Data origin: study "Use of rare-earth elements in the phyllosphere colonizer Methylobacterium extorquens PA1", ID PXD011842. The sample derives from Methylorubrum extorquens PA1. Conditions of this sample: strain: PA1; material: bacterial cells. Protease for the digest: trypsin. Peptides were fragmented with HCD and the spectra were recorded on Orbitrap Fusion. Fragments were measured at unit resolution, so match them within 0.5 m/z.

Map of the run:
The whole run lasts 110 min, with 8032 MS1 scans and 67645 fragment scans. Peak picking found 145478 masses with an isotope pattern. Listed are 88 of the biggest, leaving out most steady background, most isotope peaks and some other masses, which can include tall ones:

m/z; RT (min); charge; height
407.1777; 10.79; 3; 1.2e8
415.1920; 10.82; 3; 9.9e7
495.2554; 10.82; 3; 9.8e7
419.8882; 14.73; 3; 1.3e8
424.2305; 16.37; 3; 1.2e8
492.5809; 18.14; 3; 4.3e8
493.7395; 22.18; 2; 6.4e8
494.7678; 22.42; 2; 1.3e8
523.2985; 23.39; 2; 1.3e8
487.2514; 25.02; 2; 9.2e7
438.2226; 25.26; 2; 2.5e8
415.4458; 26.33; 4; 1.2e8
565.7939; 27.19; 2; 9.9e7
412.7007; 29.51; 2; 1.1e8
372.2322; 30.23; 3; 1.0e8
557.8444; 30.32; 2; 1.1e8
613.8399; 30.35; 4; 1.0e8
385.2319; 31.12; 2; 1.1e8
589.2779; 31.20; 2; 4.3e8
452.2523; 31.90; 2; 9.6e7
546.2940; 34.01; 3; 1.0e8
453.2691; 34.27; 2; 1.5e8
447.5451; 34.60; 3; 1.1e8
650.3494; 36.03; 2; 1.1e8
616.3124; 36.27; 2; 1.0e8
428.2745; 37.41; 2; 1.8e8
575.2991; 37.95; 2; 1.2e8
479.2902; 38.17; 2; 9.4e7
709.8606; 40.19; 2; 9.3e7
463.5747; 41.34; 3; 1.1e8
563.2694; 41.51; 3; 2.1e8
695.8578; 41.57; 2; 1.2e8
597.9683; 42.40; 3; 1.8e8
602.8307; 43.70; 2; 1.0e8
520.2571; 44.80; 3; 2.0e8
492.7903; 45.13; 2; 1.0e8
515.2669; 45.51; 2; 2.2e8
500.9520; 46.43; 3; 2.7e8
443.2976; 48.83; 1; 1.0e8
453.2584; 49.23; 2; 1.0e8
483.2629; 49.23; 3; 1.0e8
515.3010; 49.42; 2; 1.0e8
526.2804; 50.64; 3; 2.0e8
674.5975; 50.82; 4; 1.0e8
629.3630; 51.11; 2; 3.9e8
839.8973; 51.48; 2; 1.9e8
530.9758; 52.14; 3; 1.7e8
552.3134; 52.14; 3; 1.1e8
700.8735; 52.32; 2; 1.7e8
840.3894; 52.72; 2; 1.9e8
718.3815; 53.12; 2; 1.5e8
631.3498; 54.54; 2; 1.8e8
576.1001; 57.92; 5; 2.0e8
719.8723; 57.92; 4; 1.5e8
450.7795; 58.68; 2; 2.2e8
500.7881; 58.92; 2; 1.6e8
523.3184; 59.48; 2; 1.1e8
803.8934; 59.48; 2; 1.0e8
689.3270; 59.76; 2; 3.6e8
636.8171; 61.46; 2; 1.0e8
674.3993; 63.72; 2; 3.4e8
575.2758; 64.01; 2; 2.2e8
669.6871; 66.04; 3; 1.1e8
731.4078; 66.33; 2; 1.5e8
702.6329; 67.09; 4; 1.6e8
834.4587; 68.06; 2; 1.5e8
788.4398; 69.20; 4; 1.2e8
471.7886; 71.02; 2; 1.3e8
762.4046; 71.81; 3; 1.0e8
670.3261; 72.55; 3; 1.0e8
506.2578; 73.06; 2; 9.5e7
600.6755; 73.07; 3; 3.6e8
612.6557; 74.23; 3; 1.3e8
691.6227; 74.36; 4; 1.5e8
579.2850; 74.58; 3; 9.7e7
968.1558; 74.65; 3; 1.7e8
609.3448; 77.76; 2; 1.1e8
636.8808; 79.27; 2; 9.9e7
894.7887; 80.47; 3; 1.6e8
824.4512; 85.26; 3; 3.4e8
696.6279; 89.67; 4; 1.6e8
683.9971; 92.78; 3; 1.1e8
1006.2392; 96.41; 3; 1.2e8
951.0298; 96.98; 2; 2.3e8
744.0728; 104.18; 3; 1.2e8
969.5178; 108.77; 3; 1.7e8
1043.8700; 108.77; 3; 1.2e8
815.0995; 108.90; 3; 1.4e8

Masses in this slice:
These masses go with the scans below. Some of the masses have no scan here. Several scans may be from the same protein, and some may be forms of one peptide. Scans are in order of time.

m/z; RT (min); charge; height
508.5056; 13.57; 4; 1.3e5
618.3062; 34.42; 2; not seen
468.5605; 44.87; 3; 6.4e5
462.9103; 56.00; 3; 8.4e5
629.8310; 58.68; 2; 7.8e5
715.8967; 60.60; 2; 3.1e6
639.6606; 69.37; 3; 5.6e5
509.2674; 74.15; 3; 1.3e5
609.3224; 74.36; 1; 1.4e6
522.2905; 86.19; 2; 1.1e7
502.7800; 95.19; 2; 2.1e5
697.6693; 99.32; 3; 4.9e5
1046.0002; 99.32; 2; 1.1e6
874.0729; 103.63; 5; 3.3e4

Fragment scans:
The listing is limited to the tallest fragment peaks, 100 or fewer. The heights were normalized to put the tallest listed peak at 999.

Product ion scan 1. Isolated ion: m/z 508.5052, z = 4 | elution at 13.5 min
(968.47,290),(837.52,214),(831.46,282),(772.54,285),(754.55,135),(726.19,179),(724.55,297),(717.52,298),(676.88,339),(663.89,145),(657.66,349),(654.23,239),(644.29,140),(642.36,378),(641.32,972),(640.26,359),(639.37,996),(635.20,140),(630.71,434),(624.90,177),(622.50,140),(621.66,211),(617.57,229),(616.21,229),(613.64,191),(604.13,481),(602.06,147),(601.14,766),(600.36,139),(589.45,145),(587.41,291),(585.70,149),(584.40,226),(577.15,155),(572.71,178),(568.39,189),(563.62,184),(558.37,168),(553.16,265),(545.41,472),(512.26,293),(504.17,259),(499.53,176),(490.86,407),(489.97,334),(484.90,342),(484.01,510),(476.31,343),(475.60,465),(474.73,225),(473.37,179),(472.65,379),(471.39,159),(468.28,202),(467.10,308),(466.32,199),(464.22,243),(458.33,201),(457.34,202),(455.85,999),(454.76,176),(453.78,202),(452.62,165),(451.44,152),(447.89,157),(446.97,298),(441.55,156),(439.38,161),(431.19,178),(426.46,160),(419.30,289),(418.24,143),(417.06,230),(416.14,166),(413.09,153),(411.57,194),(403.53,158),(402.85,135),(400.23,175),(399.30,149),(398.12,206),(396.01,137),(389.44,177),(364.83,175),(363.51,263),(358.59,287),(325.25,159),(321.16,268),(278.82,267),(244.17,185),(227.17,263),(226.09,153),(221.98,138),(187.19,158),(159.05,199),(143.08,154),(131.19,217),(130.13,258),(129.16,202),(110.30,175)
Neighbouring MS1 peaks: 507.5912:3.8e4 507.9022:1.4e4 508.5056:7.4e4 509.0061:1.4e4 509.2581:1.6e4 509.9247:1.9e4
Proposed peptide: SRPGWGIATHHNTAQNQR (confidence 99%)
Source protein: MaoC family dehydratase (KEC54_14100, A0AAX3W8X7, Methylorubrum extorquens)
Peak labels: immonium H = 110.30 | immonium W = 159.05 | b2 = 244.17 | b4 = 398.12 | b13 3+ = 472.65 | y4 = 545.41 | b5 = 584.40 | b11 2+ = 601.14 | y10 2+ = 604.13 | y5 = 616.21 | y11 2+ = 639.37 | b6 = 641.32 | b6 isotope = 642.36 | b12 2+ = 657.66 | y6 = 717.52 | y13 2+ = 724.55 | b7 = 754.55 | y7 = 831.46 | y8 = 968.47

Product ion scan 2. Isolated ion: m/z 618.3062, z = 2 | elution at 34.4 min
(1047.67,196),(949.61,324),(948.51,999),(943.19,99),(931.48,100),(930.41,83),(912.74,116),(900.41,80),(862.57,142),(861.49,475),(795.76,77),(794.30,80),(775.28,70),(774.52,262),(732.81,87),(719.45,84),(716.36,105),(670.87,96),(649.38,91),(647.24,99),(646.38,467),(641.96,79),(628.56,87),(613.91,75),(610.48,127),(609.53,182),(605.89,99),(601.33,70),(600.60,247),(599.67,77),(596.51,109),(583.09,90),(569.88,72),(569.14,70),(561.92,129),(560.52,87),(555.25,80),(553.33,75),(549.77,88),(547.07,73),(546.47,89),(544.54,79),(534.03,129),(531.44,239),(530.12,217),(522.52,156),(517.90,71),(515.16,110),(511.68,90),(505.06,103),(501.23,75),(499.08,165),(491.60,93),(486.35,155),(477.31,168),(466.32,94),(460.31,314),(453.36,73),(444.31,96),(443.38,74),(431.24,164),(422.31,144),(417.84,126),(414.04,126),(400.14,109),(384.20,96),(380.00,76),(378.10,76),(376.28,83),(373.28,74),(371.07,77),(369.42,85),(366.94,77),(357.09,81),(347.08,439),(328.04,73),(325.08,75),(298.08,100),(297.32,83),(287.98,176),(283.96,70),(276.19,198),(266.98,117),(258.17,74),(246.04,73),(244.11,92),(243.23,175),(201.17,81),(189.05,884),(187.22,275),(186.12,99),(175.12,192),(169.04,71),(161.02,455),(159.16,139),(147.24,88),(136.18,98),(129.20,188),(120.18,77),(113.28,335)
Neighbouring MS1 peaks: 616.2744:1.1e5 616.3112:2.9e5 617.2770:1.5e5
Proposed peptide: GMVSSQDALATR (confidence 99%)
Source protein: Glutathione hydrolase proenzyme (BK022_10410, A0A1S1P603, Methylorubrum extorquens)
Peak labels: a2 = 161.02 | y1 = 175.12 | b2 = 189.05 | y2-H2O = 258.17 | y2 = 276.19 | y3 = 347.08 | b4-H2O = 357.09 | y8 2+ = 431.24 | y4-NH3 = 443.38 | b5-H2O = 444.31 | y4 = 460.31 | y5 = 531.44 | p-H2O 2+ = 609.53 | y6 = 646.38 | y6 isotope = 647.24 | y7 = 774.52 | y8 = 861.49 | y8 isotope = 862.57 | y9-NH3 = 931.48 | y9 = 948.51 | y9 isotope = 949.61 | y10 = 1047.67

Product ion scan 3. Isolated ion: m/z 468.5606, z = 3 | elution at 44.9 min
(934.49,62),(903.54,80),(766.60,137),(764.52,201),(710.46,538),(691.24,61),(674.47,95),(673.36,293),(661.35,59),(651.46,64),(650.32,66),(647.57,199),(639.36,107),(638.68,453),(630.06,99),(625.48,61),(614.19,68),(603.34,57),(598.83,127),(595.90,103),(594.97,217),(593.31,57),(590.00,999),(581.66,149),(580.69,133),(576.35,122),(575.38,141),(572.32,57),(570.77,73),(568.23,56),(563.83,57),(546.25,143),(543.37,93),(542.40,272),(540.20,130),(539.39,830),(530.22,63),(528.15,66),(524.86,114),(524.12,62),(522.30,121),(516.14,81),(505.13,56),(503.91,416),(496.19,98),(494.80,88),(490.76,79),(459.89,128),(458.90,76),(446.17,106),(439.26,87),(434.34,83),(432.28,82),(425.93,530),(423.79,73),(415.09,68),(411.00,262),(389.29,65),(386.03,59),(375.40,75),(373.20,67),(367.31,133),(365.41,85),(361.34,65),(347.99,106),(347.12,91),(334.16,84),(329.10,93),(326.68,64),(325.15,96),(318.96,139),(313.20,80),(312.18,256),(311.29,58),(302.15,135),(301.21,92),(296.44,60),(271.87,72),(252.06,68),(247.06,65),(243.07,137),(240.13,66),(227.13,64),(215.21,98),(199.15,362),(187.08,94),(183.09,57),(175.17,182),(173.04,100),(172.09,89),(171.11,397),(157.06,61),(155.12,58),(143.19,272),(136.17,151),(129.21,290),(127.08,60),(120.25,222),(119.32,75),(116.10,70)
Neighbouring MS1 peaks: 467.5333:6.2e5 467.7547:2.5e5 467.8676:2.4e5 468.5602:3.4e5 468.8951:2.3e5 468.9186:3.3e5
Proposed peptide: AGNLGGGGFMMVHR (confidence 99%)
Source protein: Glutathione hydrolase proenzyme (BK022_10410, A0A1S1P603, Methylorubrum extorquens)
Peak labels: immonium F = 120.25 | b2 = 129.21 | y1 = 175.17 | a3 = 215.21 | b3 = 243.07 | y2 = 312.18 | y12 3+ = 425.93 | y7 2+ = 439.26 | y9 2+ = 496.19 | y10 2+ = 524.86 | y4 = 542.40 | y4 isotope = 543.37 | y11 2+ = 581.66 | y12 2+ = 638.68 | y5 = 673.36 | y5 isotope = 674.47 | y8 = 934.49

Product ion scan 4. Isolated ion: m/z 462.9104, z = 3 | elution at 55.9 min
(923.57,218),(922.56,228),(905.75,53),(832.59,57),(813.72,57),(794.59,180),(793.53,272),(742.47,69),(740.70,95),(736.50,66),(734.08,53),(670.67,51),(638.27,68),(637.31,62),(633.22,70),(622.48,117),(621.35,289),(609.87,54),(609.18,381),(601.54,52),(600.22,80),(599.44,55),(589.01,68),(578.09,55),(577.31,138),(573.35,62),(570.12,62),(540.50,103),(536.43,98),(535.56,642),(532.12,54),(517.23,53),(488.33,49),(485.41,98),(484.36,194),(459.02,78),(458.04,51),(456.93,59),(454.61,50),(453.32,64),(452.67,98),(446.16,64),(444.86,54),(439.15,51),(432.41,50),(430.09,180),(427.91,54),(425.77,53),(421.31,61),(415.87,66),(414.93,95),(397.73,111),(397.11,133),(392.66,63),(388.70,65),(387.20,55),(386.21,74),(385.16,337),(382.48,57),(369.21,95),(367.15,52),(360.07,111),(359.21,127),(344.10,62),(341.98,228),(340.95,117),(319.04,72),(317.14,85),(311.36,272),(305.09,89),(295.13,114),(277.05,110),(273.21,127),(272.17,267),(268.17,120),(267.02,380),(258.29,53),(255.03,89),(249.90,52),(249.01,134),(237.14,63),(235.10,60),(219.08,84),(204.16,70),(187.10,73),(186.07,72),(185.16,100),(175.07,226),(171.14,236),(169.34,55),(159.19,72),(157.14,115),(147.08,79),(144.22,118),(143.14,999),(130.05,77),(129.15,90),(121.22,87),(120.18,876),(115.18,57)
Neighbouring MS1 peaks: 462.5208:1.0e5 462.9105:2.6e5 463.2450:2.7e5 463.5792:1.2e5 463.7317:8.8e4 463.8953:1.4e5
Proposed peptide: AVFFEGDHVLPR (confidence 99%)
Source protein: Glutathione hydrolase proenzyme (BK022_10410, A0A1S1P603, Methylorubrum extorquens)
Peak labels: immonium F = 120.18 | a2 = 143.14 | y1-H2O = 157.14 | b2 = 171.14 | y1 = 175.07 | y2 = 272.17 | y5 2+ = 311.36 | b6-H2O 2+ = 317.14 | y3 = 385.16 | y3 isotope = 386.21 | y7 2+ = 397.11 | b8 2+ or y8-H2O 2+ = 452.67 | y4 = 484.36 | y9 2+ = 535.56 | y10 2+ = 609.18 | y5 = 621.35 | y5 isotope = 622.48 | y6 = 736.50 | y7 = 793.53 | y7 isotope = 794.59 | y8 = 922.56

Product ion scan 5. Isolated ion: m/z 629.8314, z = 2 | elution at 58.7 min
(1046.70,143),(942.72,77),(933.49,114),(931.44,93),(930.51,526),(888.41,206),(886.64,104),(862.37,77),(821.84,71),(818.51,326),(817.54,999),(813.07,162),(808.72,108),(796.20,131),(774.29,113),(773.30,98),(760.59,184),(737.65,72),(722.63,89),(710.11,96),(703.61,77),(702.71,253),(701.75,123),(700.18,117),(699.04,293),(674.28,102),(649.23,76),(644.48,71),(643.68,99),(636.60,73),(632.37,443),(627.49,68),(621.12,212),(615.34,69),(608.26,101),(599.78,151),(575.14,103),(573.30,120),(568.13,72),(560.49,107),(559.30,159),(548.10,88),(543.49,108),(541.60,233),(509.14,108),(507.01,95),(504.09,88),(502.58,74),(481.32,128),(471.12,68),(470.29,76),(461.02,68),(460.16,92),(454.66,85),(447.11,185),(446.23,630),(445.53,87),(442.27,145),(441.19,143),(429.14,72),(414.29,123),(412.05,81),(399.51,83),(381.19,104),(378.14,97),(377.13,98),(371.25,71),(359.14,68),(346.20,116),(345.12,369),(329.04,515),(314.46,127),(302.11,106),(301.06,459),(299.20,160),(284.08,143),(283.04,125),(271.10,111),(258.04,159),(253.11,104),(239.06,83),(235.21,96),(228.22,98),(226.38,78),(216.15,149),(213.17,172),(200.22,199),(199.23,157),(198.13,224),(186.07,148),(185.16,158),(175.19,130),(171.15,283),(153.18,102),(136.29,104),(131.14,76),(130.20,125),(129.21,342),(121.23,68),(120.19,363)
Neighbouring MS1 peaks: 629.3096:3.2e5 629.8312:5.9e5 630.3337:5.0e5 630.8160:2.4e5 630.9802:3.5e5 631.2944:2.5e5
Proposed peptide: ASGLLGQWPSSR (confidence 99%)
Source protein: Glutathione hydrolase proenzyme (BK022_10410, A0A1S1P603, Methylorubrum extorquens)
Peak labels: y1 = 175.19 | b3-H2O = 198.13 | b3 = 216.15 | b4 = 329.04 | a5 = 414.29 | y4-NH3 = 429.14 | b5 = 442.27 | y4 = 446.23 | y4 isotope = 447.11 | b6-H2O = 481.32 | y5-NH3 = 615.34 | p-H2O 2+ = 621.12 | b7 = 627.49 | y5 = 632.37 | y6 = 760.59 | y7 = 817.54 | y7 isotope = 818.51 | y8 = 930.51 | y8 isotope = 931.44

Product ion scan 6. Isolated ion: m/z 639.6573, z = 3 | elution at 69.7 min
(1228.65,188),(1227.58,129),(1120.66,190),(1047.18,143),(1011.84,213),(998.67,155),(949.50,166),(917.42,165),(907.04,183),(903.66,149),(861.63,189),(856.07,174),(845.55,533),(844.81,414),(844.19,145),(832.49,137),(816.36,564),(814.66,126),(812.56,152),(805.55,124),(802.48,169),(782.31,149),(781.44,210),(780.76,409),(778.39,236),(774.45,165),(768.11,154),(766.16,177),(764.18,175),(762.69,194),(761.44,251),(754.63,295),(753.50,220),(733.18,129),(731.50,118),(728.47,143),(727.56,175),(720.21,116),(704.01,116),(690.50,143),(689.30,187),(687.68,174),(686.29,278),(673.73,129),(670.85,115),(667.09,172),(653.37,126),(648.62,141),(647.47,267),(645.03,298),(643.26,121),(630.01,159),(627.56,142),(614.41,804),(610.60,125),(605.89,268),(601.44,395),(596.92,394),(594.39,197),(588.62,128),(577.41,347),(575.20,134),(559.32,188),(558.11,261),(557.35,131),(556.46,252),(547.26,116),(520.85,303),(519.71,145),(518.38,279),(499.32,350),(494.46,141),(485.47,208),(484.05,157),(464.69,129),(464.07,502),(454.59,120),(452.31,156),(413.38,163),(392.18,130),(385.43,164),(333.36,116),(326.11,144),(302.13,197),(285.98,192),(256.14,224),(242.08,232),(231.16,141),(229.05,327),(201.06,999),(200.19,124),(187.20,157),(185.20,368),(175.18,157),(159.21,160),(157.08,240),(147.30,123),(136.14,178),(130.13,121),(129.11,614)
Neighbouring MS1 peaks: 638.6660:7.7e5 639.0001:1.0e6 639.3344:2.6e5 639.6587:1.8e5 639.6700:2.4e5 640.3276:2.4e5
Proposed peptide: DLGAHRFEADDIIAFAR (confidence 99%)
Source protein: MaoC family dehydratase (KEC54_14100, A0AAX3W8X7, Methylorubrum extorquens)
Peak labels: y1-H2O = 157.08 | y1 = 175.18 | a2 = 201.06 | b2 = 229.05 | b3 = 285.98 | y4 or b8 2+ = 464.07 | b9 2+ = 499.32 | y13 3+ = 520.85 | y5 = 577.41 | y16 3+ = 601.44 | b11 2+ = 614.41 | b12 2+ = 670.85 | b13 2+ = 727.56 | y13 2+ = 780.76 | y7 = 805.55 | y14 2+ = 816.36 | y15 2+ = 844.81 | y10 = 1120.66 | b11 = 1227.58

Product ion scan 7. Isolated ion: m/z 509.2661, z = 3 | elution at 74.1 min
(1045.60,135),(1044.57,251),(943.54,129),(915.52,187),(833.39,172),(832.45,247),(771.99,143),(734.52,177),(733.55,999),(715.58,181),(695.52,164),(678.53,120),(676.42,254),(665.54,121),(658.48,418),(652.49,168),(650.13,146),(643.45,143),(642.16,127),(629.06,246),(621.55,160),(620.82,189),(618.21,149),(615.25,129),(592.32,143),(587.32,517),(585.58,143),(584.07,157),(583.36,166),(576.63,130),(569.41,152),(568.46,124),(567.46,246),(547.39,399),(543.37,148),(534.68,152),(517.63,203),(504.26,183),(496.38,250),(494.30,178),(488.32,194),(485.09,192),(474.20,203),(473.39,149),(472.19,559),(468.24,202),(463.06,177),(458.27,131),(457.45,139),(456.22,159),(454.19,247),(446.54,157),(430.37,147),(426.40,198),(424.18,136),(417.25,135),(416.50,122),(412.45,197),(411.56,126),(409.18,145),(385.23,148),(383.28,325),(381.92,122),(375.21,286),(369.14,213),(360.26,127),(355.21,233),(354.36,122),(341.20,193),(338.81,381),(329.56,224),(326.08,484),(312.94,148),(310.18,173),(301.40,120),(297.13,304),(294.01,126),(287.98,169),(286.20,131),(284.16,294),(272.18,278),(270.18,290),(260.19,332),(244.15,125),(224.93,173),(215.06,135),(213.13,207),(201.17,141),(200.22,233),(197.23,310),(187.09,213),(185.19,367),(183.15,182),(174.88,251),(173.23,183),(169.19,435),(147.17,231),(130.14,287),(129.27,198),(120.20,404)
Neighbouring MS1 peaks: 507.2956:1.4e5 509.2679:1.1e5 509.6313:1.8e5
Proposed peptide: DGIPVESGLADSLPR (confidence 99%)
Source protein: Glutathione hydrolase proenzyme (BK022_10410, A0A1S1P603, Methylorubrum extorquens)
Peak labels: y2 = 272.18 | b3 = 286.20 | b4 = 383.28 | y3 = 385.23 | y4 = 472.19 | y4 isotope = 473.39 | y5 = 587.32 | y12 2+ = 620.82 | y6 = 658.48 | b14 2+ = 676.42 | y9 = 915.52 | y10 = 1044.57 | y10 isotope = 1045.60

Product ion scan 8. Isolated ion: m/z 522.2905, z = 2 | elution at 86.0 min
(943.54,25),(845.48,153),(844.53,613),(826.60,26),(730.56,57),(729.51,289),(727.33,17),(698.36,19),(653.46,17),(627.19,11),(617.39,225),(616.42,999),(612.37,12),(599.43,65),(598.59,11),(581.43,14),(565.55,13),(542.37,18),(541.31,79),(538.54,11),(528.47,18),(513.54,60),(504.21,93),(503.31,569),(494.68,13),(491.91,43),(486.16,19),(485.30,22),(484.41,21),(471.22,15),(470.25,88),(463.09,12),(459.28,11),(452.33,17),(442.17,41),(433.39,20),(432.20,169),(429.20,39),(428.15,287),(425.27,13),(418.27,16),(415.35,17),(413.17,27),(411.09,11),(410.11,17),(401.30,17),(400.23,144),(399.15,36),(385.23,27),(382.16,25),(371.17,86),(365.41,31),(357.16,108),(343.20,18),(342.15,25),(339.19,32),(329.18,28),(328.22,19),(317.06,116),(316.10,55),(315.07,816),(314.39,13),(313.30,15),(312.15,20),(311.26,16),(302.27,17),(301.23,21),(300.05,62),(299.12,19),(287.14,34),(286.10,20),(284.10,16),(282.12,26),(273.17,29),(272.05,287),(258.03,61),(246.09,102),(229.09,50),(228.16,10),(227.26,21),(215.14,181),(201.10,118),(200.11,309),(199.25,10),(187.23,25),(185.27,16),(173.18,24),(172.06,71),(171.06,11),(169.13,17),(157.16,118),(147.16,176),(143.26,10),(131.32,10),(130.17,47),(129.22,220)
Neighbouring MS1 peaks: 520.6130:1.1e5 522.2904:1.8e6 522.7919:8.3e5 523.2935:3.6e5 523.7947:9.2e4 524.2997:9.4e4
Proposed peptide: AALDSASLPAK (confidence 30%)
Source protein: Uncharacterized protein (TK0001_5871, A0A2N9AYP4, Methylorubrum extorquens), if the peptide is right
Peak labels: y1-H2O = 129.22 | y1 = 147.16 | y2-H2O = 200.11 | y3 = 315.07 | b4 = 371.17 | y4 = 428.15 | y4 isotope = 429.20 | b7 = 616.42 | b7 isotope = 617.39 | b8 = 729.51 | b8 isotope = 730.56 | b9 = 826.60

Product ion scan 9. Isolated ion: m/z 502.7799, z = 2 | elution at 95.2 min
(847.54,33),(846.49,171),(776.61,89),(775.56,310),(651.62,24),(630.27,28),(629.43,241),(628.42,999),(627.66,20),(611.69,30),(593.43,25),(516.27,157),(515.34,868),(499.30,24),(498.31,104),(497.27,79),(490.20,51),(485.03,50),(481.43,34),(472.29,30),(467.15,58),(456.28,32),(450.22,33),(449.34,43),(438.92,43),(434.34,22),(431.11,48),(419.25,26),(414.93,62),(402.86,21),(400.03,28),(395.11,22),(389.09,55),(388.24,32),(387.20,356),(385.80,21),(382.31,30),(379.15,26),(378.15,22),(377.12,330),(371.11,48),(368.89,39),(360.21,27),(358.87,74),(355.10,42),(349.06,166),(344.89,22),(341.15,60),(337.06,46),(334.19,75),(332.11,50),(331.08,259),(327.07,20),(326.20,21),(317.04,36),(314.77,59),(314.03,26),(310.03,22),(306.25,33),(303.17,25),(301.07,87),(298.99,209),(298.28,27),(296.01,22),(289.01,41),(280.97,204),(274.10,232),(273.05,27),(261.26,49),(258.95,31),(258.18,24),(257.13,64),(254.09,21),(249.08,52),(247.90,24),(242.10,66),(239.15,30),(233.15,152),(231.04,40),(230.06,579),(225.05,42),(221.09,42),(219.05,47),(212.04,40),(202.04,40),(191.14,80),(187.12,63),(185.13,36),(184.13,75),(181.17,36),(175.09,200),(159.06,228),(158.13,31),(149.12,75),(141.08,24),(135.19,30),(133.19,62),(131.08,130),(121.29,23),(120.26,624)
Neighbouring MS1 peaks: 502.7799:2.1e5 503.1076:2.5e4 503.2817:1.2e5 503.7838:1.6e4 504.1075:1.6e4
Proposed peptide: unassigned

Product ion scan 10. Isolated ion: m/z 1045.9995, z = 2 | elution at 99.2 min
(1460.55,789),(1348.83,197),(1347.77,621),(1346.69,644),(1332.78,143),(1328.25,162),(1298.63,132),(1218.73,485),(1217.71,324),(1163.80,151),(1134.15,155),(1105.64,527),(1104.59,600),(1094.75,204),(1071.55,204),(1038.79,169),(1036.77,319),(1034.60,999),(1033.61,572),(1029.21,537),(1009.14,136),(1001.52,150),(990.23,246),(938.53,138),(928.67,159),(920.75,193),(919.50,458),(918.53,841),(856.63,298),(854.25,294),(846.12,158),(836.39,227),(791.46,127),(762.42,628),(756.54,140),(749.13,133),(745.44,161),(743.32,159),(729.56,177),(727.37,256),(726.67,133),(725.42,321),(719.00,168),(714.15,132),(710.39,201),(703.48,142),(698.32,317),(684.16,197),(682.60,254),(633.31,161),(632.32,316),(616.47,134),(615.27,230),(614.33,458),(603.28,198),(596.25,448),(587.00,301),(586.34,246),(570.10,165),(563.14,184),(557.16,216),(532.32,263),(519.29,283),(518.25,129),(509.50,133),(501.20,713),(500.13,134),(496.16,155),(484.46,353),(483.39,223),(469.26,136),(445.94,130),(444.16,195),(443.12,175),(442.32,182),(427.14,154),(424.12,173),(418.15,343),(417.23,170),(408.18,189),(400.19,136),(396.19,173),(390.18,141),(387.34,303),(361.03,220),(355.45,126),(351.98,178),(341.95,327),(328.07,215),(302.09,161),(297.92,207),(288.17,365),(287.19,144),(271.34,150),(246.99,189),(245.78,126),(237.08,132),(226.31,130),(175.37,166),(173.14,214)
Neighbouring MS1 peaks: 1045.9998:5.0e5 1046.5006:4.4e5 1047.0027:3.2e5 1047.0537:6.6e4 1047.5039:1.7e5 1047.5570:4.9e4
Proposed peptide: GDGGMTLVELAEGVTEDEIR (confidence 99%)
Source protein: CoA transferase subunit B (KEC54_16290, A0AAX3WD46, Methylorubrum extorquens)
Peak labels: b2 = 173.14 | b4 = 287.19 | y2 = 288.17 | a5 = 390.18 | b5-H2O = 400.19 | y3 = 417.23 | b5 = 418.15 | b6-H2O = 501.20 | b6 = 519.29 | y4 = 532.32 | b7-H2O = 614.33 | b7-H2O isotope = 615.27 | b7 = 632.32 | b7 isotope = 633.31 | a8 = 703.48 | y6 = 762.42 | y8 = 918.53 | y8 isotope = 919.50 | p-H2O 2+ = 1036.77

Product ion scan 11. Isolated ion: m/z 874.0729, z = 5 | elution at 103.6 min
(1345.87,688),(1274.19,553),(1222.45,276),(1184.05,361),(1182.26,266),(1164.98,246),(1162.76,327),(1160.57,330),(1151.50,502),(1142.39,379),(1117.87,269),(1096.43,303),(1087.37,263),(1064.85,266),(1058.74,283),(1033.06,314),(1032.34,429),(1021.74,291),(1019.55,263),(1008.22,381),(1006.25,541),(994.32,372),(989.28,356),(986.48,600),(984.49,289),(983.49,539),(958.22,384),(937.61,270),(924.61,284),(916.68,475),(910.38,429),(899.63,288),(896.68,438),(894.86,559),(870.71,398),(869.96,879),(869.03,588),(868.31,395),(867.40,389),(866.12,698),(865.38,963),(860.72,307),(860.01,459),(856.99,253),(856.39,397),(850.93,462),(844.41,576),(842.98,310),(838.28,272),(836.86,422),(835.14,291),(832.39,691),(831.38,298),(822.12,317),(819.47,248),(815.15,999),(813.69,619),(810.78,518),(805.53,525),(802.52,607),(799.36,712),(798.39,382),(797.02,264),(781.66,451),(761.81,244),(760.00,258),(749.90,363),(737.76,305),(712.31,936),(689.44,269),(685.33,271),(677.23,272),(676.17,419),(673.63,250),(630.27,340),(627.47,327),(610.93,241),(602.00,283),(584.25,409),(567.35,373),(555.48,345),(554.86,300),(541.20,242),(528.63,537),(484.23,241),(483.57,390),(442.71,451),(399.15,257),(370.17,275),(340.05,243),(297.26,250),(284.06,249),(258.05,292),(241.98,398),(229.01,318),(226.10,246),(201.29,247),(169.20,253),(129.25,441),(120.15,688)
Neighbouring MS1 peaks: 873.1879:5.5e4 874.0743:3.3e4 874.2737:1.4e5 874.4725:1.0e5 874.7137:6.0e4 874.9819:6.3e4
Proposed peptide: LDGDDLSVTHEFLSLM(ox)LGVRRPTVTVALQMLEGAGLIRAR (confidence 40%)
Source protein: Transcriptional regulator, Crp/Fnr family (Mchl_3374, B7KTY7, Methylorubrum extorquens), if the peptide is right
Peak labels: immonium F = 120.15 | a2 or b4 2+ = 201.29 | y8 = 813.69 | b15 2+ = 822.12 | p-H2O 5+ = 870.71 | y17 2+ or b9-NH3 = 899.63 | b9 = 916.68 | y9-H2O = 924.61

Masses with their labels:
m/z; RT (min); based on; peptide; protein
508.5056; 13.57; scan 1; SRPGWGIATHHNTAQNQR; MaoC family dehydratase (A0AAX3W8X7)
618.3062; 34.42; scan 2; GMVSSQDALATR; Glutathione hydrolase proenzyme (A0A1S1P603)
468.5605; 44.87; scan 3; AGNLGGGGFMMVHR; Glutathione hydrolase proenzyme (A0A1S1P603)
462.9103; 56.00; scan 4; AVFFEGDHVLPR; Glutathione hydrolase proenzyme (A0A1S1P603)
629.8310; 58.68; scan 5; ASGLLGQWPSSR; Glutathione hydrolase proenzyme (A0A1S1P603)
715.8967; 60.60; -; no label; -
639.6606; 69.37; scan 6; DLGAHRFEADDIIAFAR; MaoC family dehydratase (A0AAX3W8X7)
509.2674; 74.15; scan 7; DGIPVESGLADSLPR; Glutathione hydrolase proenzyme (A0A1S1P603)
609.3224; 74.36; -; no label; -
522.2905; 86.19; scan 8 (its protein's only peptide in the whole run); AALDSASLPAK (only a guess); Uncharacterized protein (A0A2N9AYP4), if the peptide is right (rests on one peptide)
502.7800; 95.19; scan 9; no label; -
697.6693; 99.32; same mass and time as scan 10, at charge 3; GDGGMTLVELAEGVTEDEIR; CoA transferase subunit B (A0AAX3WD46)
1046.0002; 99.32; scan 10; GDGGMTLVELAEGVTEDEIR; CoA transferase subunit B (A0AAX3WD46)
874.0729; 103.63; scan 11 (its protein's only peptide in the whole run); LDGDDLSVTHEFLSLM(ox)LGVRRPTVTVALQMLEGAGLIRAR (only a guess); Transcriptional regulator, Crp/Fnr family (B7KTY7), if the peptide is right (rests on one peptide)

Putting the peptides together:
- Scans 1 and 6: 2 peptides of MaoC family dehydratase (KEC54_14100, A0AAX3W8X7, Methylorubrum extorquens). These scans cover residues 187-203 and 295-312 of its 332 residues.
- Scans 2, 3, 4, 5 and 7: 5 peptides of Glutathione hydrolase proenzyme (BK022_10410, A0A1S1P603, Methylorubrum extorquens). These scans cover residues 60-71, 101-114 and 209-247 of its 608 residues.